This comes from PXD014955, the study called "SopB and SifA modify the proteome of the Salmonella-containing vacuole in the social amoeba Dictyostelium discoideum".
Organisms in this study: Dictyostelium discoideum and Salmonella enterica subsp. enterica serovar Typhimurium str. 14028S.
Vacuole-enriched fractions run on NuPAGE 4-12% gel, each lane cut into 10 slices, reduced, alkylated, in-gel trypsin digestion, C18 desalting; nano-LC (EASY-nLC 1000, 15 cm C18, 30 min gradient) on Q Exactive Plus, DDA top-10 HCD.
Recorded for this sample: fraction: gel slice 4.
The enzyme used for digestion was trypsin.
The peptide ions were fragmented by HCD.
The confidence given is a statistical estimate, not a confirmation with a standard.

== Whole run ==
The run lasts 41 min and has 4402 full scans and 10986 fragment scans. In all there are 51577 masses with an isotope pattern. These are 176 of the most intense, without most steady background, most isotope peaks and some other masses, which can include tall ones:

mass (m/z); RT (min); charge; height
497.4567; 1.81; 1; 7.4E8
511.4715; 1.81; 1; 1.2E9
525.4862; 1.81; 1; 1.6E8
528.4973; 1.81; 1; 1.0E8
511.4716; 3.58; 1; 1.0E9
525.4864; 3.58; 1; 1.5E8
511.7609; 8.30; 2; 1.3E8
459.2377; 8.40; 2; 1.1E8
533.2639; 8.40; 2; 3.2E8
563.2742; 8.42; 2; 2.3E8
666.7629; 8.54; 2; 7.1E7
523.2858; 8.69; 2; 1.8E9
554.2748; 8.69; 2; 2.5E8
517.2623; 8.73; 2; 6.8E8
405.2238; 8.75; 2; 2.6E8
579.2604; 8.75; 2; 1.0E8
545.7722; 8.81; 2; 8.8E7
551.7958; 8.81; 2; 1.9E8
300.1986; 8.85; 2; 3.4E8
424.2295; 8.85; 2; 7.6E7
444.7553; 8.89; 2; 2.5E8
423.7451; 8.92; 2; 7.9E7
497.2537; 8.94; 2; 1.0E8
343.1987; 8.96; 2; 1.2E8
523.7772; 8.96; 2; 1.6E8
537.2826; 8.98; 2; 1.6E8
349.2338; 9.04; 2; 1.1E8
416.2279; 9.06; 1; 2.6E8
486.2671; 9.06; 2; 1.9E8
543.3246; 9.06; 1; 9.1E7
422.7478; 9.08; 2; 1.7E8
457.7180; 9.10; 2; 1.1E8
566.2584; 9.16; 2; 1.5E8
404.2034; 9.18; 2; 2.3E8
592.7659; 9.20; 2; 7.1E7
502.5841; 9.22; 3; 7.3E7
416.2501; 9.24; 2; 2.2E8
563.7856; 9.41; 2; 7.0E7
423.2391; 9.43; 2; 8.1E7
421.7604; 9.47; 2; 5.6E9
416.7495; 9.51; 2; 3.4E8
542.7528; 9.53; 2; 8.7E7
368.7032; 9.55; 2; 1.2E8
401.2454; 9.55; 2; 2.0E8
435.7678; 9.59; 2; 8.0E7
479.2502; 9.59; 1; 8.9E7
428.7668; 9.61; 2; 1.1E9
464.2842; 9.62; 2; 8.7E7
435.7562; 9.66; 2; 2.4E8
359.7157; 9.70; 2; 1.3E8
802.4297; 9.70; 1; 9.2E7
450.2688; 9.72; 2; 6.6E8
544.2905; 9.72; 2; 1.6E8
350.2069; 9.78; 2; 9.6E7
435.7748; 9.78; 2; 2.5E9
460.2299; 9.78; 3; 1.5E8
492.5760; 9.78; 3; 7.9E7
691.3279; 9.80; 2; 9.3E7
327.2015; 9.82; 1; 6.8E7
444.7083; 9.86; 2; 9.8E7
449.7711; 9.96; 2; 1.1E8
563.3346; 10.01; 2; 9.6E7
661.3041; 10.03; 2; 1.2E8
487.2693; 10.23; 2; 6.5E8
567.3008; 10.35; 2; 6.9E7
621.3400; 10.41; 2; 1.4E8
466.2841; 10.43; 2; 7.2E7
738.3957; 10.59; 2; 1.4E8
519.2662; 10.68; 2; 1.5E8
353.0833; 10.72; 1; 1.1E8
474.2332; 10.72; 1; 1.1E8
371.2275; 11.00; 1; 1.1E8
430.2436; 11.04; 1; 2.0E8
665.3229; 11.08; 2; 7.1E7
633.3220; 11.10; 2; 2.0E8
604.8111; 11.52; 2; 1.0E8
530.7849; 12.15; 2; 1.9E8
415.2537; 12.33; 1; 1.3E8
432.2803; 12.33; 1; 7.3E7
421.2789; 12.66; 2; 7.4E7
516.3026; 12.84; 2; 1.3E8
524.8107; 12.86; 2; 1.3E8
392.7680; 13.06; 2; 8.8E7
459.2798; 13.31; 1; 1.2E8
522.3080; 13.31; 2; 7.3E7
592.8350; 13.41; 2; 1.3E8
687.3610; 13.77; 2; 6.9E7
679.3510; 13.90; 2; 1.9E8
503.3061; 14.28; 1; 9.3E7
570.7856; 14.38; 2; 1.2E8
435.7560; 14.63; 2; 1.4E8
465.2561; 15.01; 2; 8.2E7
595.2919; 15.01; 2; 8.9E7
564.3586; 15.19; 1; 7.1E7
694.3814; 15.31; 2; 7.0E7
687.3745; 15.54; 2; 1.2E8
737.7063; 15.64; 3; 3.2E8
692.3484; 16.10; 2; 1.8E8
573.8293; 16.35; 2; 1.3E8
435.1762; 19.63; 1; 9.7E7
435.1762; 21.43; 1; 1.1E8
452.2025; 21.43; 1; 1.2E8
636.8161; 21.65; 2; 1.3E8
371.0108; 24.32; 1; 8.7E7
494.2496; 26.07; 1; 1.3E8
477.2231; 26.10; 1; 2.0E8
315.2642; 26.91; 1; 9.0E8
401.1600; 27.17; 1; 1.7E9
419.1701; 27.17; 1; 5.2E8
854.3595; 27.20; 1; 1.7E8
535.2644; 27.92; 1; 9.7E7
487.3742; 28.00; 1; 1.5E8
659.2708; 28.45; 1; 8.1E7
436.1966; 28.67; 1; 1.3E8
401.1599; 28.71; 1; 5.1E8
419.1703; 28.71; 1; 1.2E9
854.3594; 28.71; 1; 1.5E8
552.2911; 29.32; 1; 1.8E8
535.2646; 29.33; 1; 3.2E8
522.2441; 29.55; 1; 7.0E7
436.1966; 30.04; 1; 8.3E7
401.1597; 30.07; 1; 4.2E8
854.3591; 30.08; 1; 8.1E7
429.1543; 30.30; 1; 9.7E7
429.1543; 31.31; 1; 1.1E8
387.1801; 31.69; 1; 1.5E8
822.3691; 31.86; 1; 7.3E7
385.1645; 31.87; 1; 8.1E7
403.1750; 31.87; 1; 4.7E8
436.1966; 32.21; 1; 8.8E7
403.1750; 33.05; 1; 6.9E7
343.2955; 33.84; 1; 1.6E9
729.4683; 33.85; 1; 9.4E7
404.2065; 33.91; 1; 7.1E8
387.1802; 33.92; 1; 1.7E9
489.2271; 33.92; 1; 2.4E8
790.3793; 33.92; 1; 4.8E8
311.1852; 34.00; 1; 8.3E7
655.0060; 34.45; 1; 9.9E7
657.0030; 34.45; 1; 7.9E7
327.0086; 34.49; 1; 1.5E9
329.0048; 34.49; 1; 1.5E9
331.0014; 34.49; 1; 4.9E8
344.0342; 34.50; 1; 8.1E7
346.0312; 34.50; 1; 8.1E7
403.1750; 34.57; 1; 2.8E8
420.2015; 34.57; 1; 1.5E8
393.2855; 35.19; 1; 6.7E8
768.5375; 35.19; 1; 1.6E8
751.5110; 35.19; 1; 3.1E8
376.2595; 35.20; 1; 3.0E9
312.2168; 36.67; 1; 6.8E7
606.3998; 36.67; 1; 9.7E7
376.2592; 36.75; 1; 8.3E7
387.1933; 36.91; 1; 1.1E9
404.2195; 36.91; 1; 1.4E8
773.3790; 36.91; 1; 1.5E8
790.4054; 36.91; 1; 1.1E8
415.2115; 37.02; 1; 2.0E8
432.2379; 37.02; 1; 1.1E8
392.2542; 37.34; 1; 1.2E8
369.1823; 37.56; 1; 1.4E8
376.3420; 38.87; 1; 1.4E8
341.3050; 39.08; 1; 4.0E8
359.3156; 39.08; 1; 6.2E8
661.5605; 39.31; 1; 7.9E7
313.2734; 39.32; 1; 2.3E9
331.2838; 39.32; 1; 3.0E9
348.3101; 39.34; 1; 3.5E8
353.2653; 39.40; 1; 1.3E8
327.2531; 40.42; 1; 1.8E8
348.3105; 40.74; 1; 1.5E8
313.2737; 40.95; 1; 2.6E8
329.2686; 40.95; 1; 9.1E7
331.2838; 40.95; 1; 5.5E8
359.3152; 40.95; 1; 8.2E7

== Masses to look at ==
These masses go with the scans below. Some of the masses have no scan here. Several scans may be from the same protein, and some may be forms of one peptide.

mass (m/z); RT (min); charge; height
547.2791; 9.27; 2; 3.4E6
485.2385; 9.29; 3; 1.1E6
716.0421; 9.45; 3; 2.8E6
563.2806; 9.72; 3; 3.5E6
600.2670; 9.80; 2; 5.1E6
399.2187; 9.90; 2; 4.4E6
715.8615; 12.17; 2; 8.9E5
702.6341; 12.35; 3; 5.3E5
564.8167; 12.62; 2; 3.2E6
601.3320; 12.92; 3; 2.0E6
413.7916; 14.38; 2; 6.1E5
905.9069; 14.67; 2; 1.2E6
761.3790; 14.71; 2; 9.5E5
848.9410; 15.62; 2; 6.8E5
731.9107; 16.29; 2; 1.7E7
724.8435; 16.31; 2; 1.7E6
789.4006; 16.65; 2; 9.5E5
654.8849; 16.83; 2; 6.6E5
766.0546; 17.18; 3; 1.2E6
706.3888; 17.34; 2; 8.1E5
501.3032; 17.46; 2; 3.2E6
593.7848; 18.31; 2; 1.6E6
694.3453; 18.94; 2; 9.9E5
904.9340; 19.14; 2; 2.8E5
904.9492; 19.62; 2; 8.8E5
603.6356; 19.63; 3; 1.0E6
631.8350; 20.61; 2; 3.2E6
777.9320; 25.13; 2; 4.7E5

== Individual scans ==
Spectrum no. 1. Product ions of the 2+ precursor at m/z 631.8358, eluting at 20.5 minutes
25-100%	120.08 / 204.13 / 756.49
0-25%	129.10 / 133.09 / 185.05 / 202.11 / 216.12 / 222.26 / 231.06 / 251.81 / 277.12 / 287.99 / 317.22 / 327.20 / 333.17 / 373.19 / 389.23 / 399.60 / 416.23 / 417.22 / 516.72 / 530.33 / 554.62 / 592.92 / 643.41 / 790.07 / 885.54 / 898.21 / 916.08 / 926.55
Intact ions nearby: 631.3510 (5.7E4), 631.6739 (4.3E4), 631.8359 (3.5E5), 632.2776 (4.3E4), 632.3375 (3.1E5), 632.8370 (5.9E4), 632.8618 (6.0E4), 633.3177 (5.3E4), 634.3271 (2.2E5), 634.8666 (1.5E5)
Fragment matches: y2 at 204.13 | y3 at 317.22 | y5 at 530.33 | y6 at 643.41 | y7 at 756.49 | y8 at 885.54 | b2 at 231.06 | y1-H2O at 129.10 | FE internal at 277.12 | LNV internal at 327.20 | imm F at 120.08
Proposed sequence: DDFELLNVIGK - 0.99

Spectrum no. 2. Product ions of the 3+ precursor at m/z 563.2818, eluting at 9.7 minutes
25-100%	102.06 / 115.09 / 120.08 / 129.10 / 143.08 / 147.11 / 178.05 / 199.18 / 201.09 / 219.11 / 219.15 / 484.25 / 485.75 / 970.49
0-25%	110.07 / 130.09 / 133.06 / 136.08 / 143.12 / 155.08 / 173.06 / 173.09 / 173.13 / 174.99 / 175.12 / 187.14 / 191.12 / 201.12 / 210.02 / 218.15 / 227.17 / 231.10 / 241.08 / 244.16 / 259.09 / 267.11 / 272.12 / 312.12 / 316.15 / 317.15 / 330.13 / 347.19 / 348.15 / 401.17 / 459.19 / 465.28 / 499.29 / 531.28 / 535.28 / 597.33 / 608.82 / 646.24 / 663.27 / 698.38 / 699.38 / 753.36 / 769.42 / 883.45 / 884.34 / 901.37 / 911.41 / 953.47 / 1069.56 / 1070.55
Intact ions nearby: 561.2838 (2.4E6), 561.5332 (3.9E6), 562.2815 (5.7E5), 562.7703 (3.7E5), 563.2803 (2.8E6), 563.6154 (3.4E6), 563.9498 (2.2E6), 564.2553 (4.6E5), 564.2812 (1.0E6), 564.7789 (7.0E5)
Fragment matches: y1 at 147.11 | y2 at 218.15 | y3 at 347.19 | y4 at 484.25 | y5 at 597.33 | y6 at 698.38 | y7 at 769.42 | y8 at 883.45 | y9 at 970.49 | y9++ at 485.75 | y10 at 1069.56 | y10++ at 535.28 | y11++ at 608.82 | b2 at 143.08 | b3 at 272.12 | b4 at 401.17 | y1-H2O at 129.10 | y1-NH3 at 130.09 | y2-NH3 at 201.12 | y9-NH3 at 953.47 | a2 at 115.09 | AT-H2O internal at 155.08 | AT internal at 173.09 | AF-CO internal at 191.12 | AE internal at 201.09 | AF internal at 219.11 | EE-CO internal at 231.10 | EE-H2O internal at 241.08 | EE internal at 259.09 | HE internal at 267.11 | AEE-H2O internal at 312.12 | AEE internal at 330.13 | EAF internal at 348.15 | imm E at 102.06 | imm H at 110.07 | imm F at 120.08
Proposed sequence: AAEEAFVSNATIHEAK - 0.99

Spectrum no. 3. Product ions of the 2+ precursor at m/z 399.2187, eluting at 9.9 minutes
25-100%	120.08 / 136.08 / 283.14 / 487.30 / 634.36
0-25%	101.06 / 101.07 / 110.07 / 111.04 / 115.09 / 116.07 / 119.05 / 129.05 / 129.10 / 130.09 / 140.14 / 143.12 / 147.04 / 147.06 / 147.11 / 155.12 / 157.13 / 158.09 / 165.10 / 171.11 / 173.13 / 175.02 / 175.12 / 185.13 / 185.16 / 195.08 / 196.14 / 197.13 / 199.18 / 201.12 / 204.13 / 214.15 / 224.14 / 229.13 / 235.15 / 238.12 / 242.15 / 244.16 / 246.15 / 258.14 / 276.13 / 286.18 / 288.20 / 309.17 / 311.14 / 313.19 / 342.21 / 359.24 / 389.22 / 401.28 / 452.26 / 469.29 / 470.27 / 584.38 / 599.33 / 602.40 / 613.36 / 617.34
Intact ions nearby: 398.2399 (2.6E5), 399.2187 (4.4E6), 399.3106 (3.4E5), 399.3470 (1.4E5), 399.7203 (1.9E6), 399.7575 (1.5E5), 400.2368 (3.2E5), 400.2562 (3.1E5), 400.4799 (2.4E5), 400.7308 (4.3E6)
Fragment matches: y1 at 175.12 | y2 at 246.15 | y3 at 359.24 | y4 at 487.30 | b3 at 311.14 | y1-NH3 at 158.09 | y2-NH3 at 229.13 | y3-NH3 at 342.21 | y4-H2O at 469.29 | y4-NH3 at 470.27 | AQI internal at 313.19 | imm Q at 101.07
Proposed sequence: (-17.03)-QQAQIAR - 0.30; or none of these - 0.70

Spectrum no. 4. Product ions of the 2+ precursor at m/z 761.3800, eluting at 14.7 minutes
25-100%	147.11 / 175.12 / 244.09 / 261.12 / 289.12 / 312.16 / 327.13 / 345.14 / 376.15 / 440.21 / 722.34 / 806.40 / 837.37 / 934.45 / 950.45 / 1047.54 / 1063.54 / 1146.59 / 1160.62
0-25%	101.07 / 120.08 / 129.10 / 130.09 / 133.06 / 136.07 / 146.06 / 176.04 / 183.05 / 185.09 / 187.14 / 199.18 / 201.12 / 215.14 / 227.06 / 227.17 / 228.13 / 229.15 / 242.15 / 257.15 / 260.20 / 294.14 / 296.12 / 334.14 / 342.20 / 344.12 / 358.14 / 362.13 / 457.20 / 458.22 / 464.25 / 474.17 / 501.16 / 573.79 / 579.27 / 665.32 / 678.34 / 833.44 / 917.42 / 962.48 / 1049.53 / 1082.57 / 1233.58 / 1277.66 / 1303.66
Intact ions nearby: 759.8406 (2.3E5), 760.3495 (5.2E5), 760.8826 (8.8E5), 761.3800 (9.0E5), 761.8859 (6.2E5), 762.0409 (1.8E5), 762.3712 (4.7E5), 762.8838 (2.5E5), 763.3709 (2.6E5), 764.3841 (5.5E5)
Fragment matches: y1 at 175.12 | y5 at 665.32 | y6 at 722.34 | y7 at 837.37 | y8 at 950.45 | y9 at 1063.54 | y11 at 1277.66 | b2 at 244.09 | b3 at 345.14 | b4 at 458.22 | b2-NH3 at 227.06 | b3-H2O at 327.13 | b4-H2O at 440.21 | TL-CO internal at 187.14 | LI-CO internal at 199.18 | TL internal at 215.14 | LI internal at 227.17 | ILD internal at 342.20 | imm Q at 101.07 | imm Y at 136.07
Proposed sequence: DQTLILDGPTYER picked at isotope +1 - 0.90

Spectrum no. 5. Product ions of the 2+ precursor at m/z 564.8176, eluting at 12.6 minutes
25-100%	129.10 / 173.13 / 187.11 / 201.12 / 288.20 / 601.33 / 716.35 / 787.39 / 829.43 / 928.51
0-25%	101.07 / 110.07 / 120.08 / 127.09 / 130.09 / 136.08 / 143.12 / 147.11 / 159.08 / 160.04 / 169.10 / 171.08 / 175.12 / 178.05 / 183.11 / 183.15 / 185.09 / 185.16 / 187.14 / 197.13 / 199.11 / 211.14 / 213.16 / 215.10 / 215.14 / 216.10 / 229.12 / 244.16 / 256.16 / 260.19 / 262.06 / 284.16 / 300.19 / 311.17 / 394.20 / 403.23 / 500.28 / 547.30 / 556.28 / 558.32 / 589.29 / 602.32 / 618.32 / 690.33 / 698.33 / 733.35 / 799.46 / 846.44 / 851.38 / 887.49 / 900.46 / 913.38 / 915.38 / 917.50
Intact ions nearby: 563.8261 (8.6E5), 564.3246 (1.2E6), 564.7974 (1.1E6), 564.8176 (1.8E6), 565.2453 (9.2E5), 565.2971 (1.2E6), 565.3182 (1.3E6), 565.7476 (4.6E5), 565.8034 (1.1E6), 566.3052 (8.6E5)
Fragment matches: y1 at 175.12 | y2 at 288.20 | y3 at 403.23 | y4 at 500.28 | y5 at 601.33 | y6 at 716.35 | y7 at 829.43 | y8 at 928.51 | b2 at 201.12 | b3 at 300.19 | b2-H2O at 183.11 | a2 at 173.13 | VL-CO internal at 185.16 | TP internal at 199.11 | VL internal at 213.16 | LD internal at 229.12
Proposed sequence: TVVLDTPDIR - 0.99

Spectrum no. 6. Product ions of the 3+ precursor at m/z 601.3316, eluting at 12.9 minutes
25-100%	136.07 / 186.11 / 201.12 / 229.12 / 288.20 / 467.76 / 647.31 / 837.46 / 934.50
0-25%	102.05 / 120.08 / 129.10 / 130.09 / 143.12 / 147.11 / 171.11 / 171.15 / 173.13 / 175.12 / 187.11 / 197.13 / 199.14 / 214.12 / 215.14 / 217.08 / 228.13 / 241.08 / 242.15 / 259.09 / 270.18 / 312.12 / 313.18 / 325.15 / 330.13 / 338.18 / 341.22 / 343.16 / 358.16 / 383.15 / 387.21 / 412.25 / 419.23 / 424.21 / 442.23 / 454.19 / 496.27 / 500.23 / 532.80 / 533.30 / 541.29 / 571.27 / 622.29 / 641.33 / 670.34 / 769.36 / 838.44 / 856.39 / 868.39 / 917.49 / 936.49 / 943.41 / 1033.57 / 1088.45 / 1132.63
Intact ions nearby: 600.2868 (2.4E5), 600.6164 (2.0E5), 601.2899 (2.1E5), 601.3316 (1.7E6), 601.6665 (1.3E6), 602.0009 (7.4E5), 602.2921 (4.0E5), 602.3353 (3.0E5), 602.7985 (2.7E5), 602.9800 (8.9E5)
Fragment matches: y1 at 175.12 | y2 at 288.20 | y5 at 641.33 | y7 at 837.46 | y7++ at 419.23 | y8 at 934.50 | y8++ at 467.76 | y9 at 1033.57 | y10 at 1132.63 | b2 at 229.12 | b3 at 358.16 | b5 at 500.23 | b6 at 571.27 | b7 at 670.34 | y8-NH3 at 917.49 | a2 at 201.12 | AV-CO internal at 143.12 | AV internal at 171.11 | VV-CO internal at 171.15 | VP internal at 197.13 | VV internal at 199.14 | AAA internal at 214.12 | EE-H2O internal at 241.08 | AAV internal at 242.15 | EE internal at 259.09 | AVV internal at 270.18 | EEA-H2O internal at 312.12 | AAAV internal at 313.18 | EEA internal at 330.13 | VTH internal at 338.18 | AAVV internal at 341.22 | EAAA internal at 343.16 | PPVTHD internal at 647.31 | imm E at 102.05
Proposed sequence: VEEAAAVVVPPVTHDIR - 0.99

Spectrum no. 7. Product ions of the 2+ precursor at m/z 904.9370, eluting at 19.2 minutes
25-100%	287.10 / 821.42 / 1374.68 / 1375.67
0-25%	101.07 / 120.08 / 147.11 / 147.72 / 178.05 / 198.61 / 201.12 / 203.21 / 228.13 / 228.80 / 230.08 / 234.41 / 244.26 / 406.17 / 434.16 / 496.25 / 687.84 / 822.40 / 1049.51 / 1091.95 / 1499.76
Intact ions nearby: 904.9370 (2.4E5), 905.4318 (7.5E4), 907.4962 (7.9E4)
Fragment matches: y4 at 496.25 | y7 at 821.42 | y13 at 1374.68 | y13++ at 687.84 | b2 at 230.08 | b3 at 287.10 | b4 at 434.16 | a4 at 406.17 | NI internal at 228.13 | imm F at 120.08
Proposed sequence: DNGFPSAANIPLDSFSR picked at isotope +1 - 0.90

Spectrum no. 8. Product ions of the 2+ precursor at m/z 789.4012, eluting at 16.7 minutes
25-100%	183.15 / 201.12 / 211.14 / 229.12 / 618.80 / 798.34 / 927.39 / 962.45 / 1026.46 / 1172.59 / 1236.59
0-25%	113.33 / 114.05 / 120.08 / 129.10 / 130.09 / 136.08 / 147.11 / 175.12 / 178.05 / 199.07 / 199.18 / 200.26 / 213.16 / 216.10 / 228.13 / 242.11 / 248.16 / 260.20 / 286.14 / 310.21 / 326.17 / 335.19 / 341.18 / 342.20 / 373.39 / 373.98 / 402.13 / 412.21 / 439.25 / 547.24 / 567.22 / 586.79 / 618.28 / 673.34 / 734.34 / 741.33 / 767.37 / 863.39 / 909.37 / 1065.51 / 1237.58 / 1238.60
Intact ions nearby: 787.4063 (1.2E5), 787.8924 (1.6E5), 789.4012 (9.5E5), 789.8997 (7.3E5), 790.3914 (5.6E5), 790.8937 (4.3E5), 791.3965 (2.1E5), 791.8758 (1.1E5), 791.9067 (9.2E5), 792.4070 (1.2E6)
Fragment matches: y1 at 147.11 | y2 at 248.16 | y3 at 335.19 | y6 at 741.33 | y7 at 798.34 | y8 at 927.39 | y9 at 1026.46 | y11 at 1236.59 | y11++ at 618.80 | b2 at 229.12 | b3 at 342.20 | b4 at 439.25 | y1-H2O at 129.10 | y1-NH3 at 130.09 | y8-CH4SO at 863.39 | y8-H2O at 909.37 | y9-CH4SO at 962.45 | y11-CH4SO at 1172.59 | a2 at 201.12 | LP-CO internal at 183.15 | LP internal at 211.14 | IV internal at 213.16 | VEG internal at 286.14 | PIV internal at 310.21
Proposed sequence: DLLPIVEGC(+57.02)M(+15.99)VSTK - 0.99

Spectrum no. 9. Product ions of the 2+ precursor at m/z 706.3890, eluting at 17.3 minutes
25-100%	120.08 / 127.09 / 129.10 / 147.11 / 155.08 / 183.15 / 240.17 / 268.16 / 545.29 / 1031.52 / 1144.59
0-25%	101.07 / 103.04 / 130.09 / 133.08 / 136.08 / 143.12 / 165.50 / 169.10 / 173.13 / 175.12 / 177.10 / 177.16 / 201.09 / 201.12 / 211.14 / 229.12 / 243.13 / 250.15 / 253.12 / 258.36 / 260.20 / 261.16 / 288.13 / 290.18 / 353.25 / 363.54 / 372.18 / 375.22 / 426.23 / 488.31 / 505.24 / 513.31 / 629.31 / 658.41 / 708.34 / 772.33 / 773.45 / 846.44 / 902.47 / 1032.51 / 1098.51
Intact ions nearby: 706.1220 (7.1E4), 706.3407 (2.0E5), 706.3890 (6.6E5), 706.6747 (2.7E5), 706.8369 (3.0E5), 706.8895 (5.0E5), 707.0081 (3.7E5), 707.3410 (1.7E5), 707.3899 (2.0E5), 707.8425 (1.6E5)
Fragment matches: y1 at 147.11 | y2 at 260.20 | y3 at 375.22 | y4 at 488.31 | y6 at 658.41 | y7 at 773.45 | y8 at 902.47 | y9 at 1031.52 | y10 at 1144.59 | b2 at 155.08 | b3 at 268.16 | y1-H2O at 129.10 | y1-NH3 at 130.09 | b3-H2O at 250.15 | a2 at 127.09 | a3 at 240.17 | PI-CO internal at 183.15 | ID-CO internal at 201.12 | PI internal at 211.14 | ID internal at 229.12 | IE internal at 243.13
Proposed sequence: GPIIEEDGLIDLK - 0.99

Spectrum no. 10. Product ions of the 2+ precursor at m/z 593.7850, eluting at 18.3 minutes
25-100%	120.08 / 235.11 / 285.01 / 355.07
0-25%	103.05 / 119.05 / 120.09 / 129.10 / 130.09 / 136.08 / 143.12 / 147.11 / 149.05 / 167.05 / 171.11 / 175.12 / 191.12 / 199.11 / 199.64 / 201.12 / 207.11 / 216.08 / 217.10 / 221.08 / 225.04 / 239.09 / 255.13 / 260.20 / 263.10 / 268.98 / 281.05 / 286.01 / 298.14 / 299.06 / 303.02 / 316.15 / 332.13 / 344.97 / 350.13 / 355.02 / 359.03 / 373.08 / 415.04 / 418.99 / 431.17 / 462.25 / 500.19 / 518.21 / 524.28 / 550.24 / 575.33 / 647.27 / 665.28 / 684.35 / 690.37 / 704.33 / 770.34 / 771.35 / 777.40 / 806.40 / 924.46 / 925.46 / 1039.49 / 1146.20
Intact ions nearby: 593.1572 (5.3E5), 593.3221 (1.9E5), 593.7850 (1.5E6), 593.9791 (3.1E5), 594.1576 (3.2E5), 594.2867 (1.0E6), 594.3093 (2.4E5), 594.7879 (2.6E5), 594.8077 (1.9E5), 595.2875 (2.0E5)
Fragment matches: y1 at 147.11 | y2 at 260.20 | y4 at 462.25 | y5 at 575.33 | y6 at 690.37 | y7 at 777.40 | y8 at 924.46 | y9 at 1039.49 | b2 at 263.10 | y1-H2O at 129.10 | y1-NH3 at 130.09 | a2 at 235.11 | LS internal at 201.12 | SDL-H2O internal at 298.14 | SDL internal at 316.15 | DFS-H2O internal at 332.13 | DFS internal at 350.13 | DLSD internal at 431.17 | imm F at 120.08
Proposed sequence: FDFSDLSDIK - 0.99

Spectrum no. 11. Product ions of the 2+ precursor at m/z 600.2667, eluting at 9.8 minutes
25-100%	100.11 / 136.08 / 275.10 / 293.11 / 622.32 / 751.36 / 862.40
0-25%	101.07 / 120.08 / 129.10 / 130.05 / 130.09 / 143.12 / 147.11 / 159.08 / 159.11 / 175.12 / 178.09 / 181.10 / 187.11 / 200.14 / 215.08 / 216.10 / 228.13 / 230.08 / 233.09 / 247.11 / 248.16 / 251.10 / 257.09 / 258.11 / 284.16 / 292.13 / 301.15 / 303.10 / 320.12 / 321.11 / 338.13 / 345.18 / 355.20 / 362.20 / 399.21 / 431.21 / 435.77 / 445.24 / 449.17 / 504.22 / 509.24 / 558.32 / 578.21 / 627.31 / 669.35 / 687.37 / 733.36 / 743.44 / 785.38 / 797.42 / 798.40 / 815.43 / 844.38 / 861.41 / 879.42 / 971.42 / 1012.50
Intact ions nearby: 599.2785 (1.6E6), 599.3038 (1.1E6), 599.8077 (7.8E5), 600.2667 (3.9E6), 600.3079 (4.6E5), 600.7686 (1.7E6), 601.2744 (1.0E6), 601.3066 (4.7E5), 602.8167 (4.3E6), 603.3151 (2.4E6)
Fragment matches: y1 at 147.11 | y2 at 248.16 | y3 at 362.20 | y4 at 509.24 | y5 at 622.32 | y6 at 751.36 | y7 at 879.42 | b2 at 321.11 | b3 at 449.17 | b4 at 578.21 | y1-H2O at 129.10 | y1-NH3 at 130.09 | y3-NH3 at 345.18 | y4-CH4SO at 445.24 | y5-CH4SO at 558.32 | y6-CH4SO at 687.37 | y6-H2O at 733.36 | y7-CH4SO at 815.43 | y7-H2O at 861.41 | y7-NH3 at 862.40 | y7-H2O++ at 431.21 | b2-H2O at 303.10 | a1 at 130.05 | a2 at 293.11 | NT internal at 216.10 | QE internal at 258.11 | YQ internal at 292.13 | imm Q at 101.07 | imm Y at 136.08
Proposed sequence: (+27.99)-EYQELM(+15.99)NTK - 0.85; or none of these - 0.15

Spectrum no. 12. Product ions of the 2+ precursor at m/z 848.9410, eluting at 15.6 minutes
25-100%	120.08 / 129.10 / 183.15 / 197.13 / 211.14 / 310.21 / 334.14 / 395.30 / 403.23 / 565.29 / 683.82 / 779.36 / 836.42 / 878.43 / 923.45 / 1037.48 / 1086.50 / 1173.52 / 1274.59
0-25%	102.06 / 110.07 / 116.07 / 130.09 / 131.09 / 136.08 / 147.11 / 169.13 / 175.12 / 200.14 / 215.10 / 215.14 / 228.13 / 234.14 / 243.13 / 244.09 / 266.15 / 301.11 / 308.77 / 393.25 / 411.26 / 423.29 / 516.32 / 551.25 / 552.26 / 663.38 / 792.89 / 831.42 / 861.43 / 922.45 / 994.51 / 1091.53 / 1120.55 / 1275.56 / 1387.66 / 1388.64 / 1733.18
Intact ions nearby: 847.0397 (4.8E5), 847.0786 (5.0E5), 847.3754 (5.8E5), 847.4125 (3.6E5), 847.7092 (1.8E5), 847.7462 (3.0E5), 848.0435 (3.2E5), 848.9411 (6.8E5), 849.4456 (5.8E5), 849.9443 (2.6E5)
Fragment matches: y1 at 147.11 | y2 at 234.14 | y5 at 565.29 | y8 at 836.42 | y9 at 923.45 | y10 at 1086.50 | y12 at 1274.59 | y13 at 1387.66 | b2 at 211.14 | b3 at 310.21 | b4 at 423.29 | y1-H2O at 129.10 | y1-NH3 at 130.09 | a2 at 183.15 | a4 at 395.30 | PV-CO internal at 169.13 | PV internal at 197.13 | LT internal at 215.14 | PVLT internal at 411.26 | imm F at 120.08 | imm Y at 136.08
Proposed sequence: LPVLTSYSPSSPSFSK - 0.99

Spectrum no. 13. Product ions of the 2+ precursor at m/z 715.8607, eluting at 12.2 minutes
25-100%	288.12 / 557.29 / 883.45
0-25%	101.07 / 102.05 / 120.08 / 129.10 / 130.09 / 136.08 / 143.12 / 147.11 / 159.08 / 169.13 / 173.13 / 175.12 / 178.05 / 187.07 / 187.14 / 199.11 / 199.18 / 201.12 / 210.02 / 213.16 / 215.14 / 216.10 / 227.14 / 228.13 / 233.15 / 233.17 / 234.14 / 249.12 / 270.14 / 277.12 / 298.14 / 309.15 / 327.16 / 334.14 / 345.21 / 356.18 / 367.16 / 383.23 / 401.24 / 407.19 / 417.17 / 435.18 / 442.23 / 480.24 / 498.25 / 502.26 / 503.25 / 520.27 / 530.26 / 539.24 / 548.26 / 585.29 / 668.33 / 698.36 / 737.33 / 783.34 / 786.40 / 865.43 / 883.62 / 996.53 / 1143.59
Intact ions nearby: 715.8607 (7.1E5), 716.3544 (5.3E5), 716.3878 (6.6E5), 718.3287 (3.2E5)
Fragment matches: y1 at 147.11 | y3 at 345.21 | y5 at 557.29 | y7 at 786.40 | y8 at 883.45 | y8++ at 442.23 | y9 at 996.53 | b2 at 159.08 | b3 at 288.12 | b4 at 435.18 | b5 at 548.26 | y1-H2O at 129.10 | y1-NH3 at 130.09 | y8-H2O at 865.43 | b4-H2O at 417.17 | b5-H2O at 530.26 | a4 at 407.19 | a5 at 520.27 | GE internal at 187.07 | PT internal at 199.11 | EF-CO internal at 249.12 | EF internal at 277.12 | PTQ-H2O internal at 309.15 | PTQ internal at 327.16 | GEF internal at 334.14 | imm Q at 101.07 | imm E at 102.05 | imm F at 120.08
Proposed sequence: TGEFLPTQPDPTK - 0.99

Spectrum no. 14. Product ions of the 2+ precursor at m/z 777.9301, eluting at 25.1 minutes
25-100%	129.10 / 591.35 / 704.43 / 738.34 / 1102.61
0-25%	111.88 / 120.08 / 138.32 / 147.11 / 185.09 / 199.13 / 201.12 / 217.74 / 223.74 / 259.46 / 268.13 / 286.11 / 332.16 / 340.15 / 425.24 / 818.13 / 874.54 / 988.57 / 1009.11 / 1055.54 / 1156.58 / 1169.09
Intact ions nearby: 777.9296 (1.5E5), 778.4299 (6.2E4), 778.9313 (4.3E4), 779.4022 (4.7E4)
Fragment matches: y1 at 147.11 | y5 at 591.35 | y6 at 704.43 | y8 at 874.54 | y9 at 988.57 | y10 at 1102.61 | b3 at 340.15 | b7 at 738.34 | y1-H2O at 129.10 | PS internal at 185.09 | NNG internal at 286.11 | PSF internal at 332.16 | imm F at 120.08
Proposed sequence: (-17.03)-QIDINNGILPSFLK - 0.99

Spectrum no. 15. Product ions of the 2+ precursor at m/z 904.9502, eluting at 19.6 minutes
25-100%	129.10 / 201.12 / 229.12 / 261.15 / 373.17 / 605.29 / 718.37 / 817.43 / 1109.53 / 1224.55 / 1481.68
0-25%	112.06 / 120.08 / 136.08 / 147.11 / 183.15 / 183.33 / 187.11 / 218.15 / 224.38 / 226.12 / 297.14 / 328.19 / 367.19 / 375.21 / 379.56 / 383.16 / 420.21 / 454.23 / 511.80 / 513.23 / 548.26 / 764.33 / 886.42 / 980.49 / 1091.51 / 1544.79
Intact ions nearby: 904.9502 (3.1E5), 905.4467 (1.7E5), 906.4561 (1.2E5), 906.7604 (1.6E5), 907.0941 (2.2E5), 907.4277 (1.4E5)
Fragment matches: y1 at 147.11 | y2 at 218.15 | y4 at 420.21 | y5 at 548.26 | y6 at 605.29 | y7 at 718.37 | y8 at 817.43 | y9 at 980.49 | y10 at 1109.53 | y11 at 1224.55 | y14 at 1481.68 | b2 at 229.12 | b3 at 328.19 | b10 at 1091.51 | y1-H2O at 129.10 | b5-H2O at 454.23 | a2 at 201.12 | VS internal at 187.11 | SGLD internal at 373.17 | imm Y at 136.08
Proposed sequence: DIVSGLDEYVIGQSDAK - 0.99

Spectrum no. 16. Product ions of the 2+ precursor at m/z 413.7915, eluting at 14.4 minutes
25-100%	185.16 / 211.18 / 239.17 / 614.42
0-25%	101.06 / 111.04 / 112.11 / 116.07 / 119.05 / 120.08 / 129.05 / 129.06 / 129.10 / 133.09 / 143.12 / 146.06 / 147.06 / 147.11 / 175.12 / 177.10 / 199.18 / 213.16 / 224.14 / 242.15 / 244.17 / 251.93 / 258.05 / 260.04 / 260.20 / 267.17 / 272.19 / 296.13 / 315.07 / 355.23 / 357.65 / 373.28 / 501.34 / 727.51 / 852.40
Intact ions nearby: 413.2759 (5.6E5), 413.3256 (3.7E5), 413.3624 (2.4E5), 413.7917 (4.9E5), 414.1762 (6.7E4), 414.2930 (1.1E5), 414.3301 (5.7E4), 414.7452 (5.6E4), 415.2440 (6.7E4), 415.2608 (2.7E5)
Fragment matches: y1 at 147.11 | y2 at 260.20 | y3 at 373.28 | y4 at 501.34 | y5 at 614.42 | y6 at 727.51 | b2 at 213.16 | y1-H2O at 129.10 | a2 at 185.16 | ILQ internal at 355.23
Proposed sequence: VILQLLK - 0.75; or VLIQLIK - 0.25

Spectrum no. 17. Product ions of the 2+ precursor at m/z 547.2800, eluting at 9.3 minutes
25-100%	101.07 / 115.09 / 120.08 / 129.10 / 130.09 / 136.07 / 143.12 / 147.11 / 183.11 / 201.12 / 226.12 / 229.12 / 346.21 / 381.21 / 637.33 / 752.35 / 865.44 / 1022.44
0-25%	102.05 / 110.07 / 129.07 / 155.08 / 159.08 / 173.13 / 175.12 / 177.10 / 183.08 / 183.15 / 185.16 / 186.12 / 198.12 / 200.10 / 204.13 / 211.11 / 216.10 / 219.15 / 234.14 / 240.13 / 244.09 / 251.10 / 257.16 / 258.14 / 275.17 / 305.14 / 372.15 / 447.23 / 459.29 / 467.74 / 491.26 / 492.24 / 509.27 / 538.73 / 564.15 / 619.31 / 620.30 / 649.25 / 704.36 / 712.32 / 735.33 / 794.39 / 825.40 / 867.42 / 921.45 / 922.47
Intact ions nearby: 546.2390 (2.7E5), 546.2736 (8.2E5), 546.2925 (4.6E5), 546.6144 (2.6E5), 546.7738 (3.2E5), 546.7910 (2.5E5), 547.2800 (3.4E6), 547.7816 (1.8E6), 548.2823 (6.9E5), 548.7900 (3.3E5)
Fragment matches: y1 at 147.11 | y2 at 234.14 | y3 at 381.21 | y4 at 509.27 | y5 at 637.33 | y6 at 752.35 | y7 at 865.44 | b2 at 229.12 | y1-H2O at 129.10 | y1-NH3 at 130.09 | y4-H2O at 491.26 | y4-NH3 at 492.24 | y5-H2O at 619.31 | y5-NH3 at 620.30 | y6-NH3 at 735.33 | b2-H2O at 211.11 | a1 at 102.05 | a2 at 201.12 | DQ-CO internal at 216.10 | DQ internal at 244.09 | DQQ internal at 372.15 | imm Q at 101.07 | imm F at 120.08
Proposed sequence: EVIDQQFSK - 0.99

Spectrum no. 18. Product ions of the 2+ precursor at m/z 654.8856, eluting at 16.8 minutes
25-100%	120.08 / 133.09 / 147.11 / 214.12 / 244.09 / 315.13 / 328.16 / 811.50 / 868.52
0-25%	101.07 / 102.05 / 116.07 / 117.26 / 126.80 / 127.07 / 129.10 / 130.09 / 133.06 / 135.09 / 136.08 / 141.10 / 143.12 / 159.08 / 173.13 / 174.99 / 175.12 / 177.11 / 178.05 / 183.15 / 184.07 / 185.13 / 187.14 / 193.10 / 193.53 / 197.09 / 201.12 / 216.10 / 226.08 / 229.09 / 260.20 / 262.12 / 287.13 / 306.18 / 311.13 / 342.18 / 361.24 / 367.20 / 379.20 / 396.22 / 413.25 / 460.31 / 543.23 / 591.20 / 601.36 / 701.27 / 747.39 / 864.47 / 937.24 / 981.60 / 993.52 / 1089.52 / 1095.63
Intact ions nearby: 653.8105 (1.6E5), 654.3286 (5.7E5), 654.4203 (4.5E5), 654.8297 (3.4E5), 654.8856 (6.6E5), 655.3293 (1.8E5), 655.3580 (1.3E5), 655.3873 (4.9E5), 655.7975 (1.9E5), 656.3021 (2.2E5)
Fragment matches: y1 at 175.12 | y5 at 601.36 | y7 at 811.50 | y8 at 868.52 | y9 at 981.60 | b2 at 214.12 | b3 at 328.16 | b2-NH3 at 197.09 | b3-NH3 at 311.13 | NNI internal at 342.18
Proposed sequence: VNNIGPIVDLVR - 0.99

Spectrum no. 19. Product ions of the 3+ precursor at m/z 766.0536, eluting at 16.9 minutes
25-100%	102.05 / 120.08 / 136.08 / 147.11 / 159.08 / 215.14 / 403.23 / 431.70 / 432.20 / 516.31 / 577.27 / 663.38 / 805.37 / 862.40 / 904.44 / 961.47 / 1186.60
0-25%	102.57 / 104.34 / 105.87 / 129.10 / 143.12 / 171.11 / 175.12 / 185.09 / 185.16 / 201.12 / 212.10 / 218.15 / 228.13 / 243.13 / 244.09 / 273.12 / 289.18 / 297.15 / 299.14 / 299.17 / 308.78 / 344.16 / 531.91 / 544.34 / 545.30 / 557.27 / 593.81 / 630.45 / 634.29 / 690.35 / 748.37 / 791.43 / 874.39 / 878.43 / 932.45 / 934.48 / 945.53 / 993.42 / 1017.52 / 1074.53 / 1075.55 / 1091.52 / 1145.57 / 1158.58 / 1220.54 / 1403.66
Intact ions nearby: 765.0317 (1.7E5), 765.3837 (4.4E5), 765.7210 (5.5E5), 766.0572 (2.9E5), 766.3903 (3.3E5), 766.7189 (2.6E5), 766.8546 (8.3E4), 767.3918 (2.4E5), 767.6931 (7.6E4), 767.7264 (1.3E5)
Fragment matches: nothing assigned
Proposed sequence: no confident match

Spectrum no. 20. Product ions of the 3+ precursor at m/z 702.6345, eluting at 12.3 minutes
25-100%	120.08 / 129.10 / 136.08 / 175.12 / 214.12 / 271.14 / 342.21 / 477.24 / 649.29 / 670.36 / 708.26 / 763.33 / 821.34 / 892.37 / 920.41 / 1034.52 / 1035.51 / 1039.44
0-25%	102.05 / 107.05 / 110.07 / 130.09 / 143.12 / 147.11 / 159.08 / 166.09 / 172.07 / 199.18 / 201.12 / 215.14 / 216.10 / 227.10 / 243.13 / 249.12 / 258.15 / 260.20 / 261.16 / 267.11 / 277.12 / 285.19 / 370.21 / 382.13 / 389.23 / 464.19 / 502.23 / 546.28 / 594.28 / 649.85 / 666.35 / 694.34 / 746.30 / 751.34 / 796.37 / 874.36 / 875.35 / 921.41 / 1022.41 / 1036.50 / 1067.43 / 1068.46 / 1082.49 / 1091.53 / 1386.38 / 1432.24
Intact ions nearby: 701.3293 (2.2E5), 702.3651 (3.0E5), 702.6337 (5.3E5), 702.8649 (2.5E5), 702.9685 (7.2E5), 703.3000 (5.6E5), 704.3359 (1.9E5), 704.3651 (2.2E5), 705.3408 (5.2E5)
Fragment matches: y1 at 175.12 | y4 at 477.24 | y6 at 649.29 | y7 at 763.33 | y8 at 892.37 | y9 at 1039.44 | b3 at 464.19 | b5 at 708.26 | b6 at 821.34 | b7 at 920.41 | b8 at 1067.43 | y7-NH3 at 746.30 | y8-H2O at 874.36 | y8-NH3 at 875.35 | y9-NH3 at 1022.41 | NG internal at 172.07 | EI-CO internal at 215.14 | TN internal at 216.10 | EI internal at 243.13 | FE-CO internal at 249.12 | FE internal at 277.12 | HDE internal at 382.13 | imm E at 102.05 | imm H at 110.07 | imm F at 120.08 | imm Y at 136.08
Proposed sequence: YYHDEIVM(+15.99)FENGDSTNR - 0.95

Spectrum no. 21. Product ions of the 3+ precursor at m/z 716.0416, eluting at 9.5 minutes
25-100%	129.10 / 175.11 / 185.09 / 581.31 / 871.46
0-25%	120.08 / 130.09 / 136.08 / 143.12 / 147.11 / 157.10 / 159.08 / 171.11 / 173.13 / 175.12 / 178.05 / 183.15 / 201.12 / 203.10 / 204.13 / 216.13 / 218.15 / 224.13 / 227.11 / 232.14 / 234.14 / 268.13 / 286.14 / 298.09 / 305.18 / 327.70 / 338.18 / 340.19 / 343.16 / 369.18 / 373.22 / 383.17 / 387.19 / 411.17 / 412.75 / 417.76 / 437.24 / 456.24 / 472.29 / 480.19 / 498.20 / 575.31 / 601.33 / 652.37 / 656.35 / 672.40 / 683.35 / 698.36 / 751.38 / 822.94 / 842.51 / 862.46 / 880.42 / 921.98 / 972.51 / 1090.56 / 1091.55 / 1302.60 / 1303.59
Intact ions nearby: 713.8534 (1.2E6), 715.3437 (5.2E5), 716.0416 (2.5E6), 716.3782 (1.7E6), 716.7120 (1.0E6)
Fragment matches: y1 at 147.11 | y3++ at 175.11 | y7 at 751.38 | y8 at 880.42 | y10 at 1090.56 | y15++ at 822.94 | y16++ at 871.46 | y17++ at 921.98 | y18++ at 972.51 | b2 at 203.10 | b13++ at 698.36 | y1-H2O at 129.10 | y1-NH3 at 130.09 | y16-H2O++ at 862.46 | b2-H2O at 185.09 | b3-H2O at 286.14 | b4-H2O at 387.19 | SK internal at 216.13 | PLE internal at 340.19 | PPLE internal at 437.24 | PPLESK internal at 652.37
Proposed sequence: TTTTPPLESKPIETETATTK - 0.90

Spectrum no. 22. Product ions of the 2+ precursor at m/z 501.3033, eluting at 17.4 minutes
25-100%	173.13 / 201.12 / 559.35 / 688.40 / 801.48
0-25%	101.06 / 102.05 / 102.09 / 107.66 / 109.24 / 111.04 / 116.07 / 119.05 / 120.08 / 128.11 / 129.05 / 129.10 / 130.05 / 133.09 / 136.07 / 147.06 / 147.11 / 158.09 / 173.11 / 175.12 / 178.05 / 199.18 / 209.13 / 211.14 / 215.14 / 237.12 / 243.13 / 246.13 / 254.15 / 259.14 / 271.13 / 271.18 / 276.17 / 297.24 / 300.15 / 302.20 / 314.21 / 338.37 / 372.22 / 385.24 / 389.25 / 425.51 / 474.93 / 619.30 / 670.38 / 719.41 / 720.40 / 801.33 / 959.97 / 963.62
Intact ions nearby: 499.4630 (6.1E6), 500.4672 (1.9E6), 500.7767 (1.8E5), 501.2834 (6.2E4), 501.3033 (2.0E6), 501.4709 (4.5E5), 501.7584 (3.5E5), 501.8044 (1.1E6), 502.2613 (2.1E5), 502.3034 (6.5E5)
Fragment matches: y1 at 175.12 | y2 at 276.17 | y3 at 389.25 | y5 at 559.35 | y6 at 688.40 | y7 at 801.48 | b2 at 201.12 | b3 at 314.21 | y1-NH3 at 158.09 | y2-NH3 at 259.14 | y3-NH3 at 372.22 | y5-H2O++ at 271.18 | y6-H2O at 670.38 | a2 at 173.13 | LT internal at 215.14 | LE internal at 243.13 | LEG internal at 300.15 | GLLT internal at 385.24 | imm E at 102.05
Proposed sequence: SLLEGLLTR - 0.99

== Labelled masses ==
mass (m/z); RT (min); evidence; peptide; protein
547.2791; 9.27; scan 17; EVIDQQFSK; rtnlc
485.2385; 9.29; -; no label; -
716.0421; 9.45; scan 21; TTTTPPLESKPIETETATTK; ATP-dependent protease ATPase subunit HslU (Q54IQ2)
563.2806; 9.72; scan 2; AAEEAFVSNATIHEAK; SnoaL-like domain-containing protein (Q54FT2)
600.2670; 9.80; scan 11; (+27.99)-EYQELM(+15.99)NTK; KRT5 of Homo sapiens (or a close relative), a contaminant
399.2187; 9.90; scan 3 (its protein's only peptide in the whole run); (-17.03)-QQAQIAR (only a guess); Tail tape measure protein (A0A658B6V4), if the peptide is right (rests on one peptide)
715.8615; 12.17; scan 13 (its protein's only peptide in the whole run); TGEFLPTQPDPTK; nploc4 (rests on one peptide)
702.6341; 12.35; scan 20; YYHDEIVM(+15.99)FENGDSTNR; SnoaL-like domain-containing protein (Q54FT2)
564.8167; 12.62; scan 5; TVVLDTPDIR; ATP-dependent protease ATPase subunit HslU (Q54IQ2)
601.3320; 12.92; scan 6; VEEAAAVVVPPVTHDIR; SnoaL-like domain-containing protein (Q54FT2)
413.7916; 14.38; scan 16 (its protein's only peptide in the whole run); VILQLLK (I or L uncertain); zizB (rests on one peptide)
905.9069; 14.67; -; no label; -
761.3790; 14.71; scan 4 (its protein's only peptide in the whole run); DQTLILDGPTYER picked at isotope +1; Uncharacterized protein (Q54F09) (rests on one peptide)
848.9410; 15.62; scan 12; LPVLTSYSPSSPSFSK; Poly [ADP-ribose] polymerase (Q54LJ4)
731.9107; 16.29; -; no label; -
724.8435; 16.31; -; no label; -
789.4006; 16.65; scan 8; DLLPIVEGC(+57.02)M(+15.99)VSTK; ATP-dependent protease ATPase subunit HslU (Q54IQ2)
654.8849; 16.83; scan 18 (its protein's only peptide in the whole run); VNNIGPIVDLVR; DDB_G0286969 (rests on one peptide)
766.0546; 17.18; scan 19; no label; -
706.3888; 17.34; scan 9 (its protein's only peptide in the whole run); GPIIEEDGLIDLK; Uncharacterized protein (Q54F09) (rests on one peptide)
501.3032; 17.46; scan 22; SLLEGLLTR; pkgB
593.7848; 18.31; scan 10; FDFSDLSDIK; ATP-dependent protease ATPase subunit HslU (Q54IQ2)
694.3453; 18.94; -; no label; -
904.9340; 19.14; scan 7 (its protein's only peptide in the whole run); DNGFPSAANIPLDSFSR picked at isotope +1; Uncharacterized protein (Q54F09) (rests on one peptide)
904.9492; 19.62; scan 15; DIVSGLDEYVIGQSDAK; ATP-dependent protease ATPase subunit HslU (Q54IQ2)
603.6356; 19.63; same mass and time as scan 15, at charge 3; DIVSGLDEYVIGQSDAK; ATP-dependent protease ATPase subunit HslU (Q54IQ2)
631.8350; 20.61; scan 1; DDFELLNVIGK; pkgB
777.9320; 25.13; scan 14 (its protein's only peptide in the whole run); (-17.03)-QIDINNGILPSFLK; masA (rests on one peptide)

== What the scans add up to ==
- Scans 1 and 22: 2 peptides of Protein kinase 2 (pkgB, P28178). These scans cover residues 151-161 and 379-387 of its 479 residues.
- Scans 2, 6 and 20: 3 peptides of SnoaL-like domain-containing protein (DDB_G0290603, Q54FT2). These scans cover residues 101-117, 345-361 and 559-574 of its 621 residues.
- Scans 4, 7 and 9: 3 peptides of Uncharacterized protein (DDB_G0291175, Q54F09). These scans cover residues 382-398, 560-572 and 749-761 of its 1033 residues.
- Scans 5, 8, 10, 15 and 21: 5 peptides of ATP-dependent protease ATPase subunit HslU (DDB_G0288593, Q54IQ2). These scans cover residues 131-150, 165-174, 272-288, 531-544 and 668-677 of its 694 residues.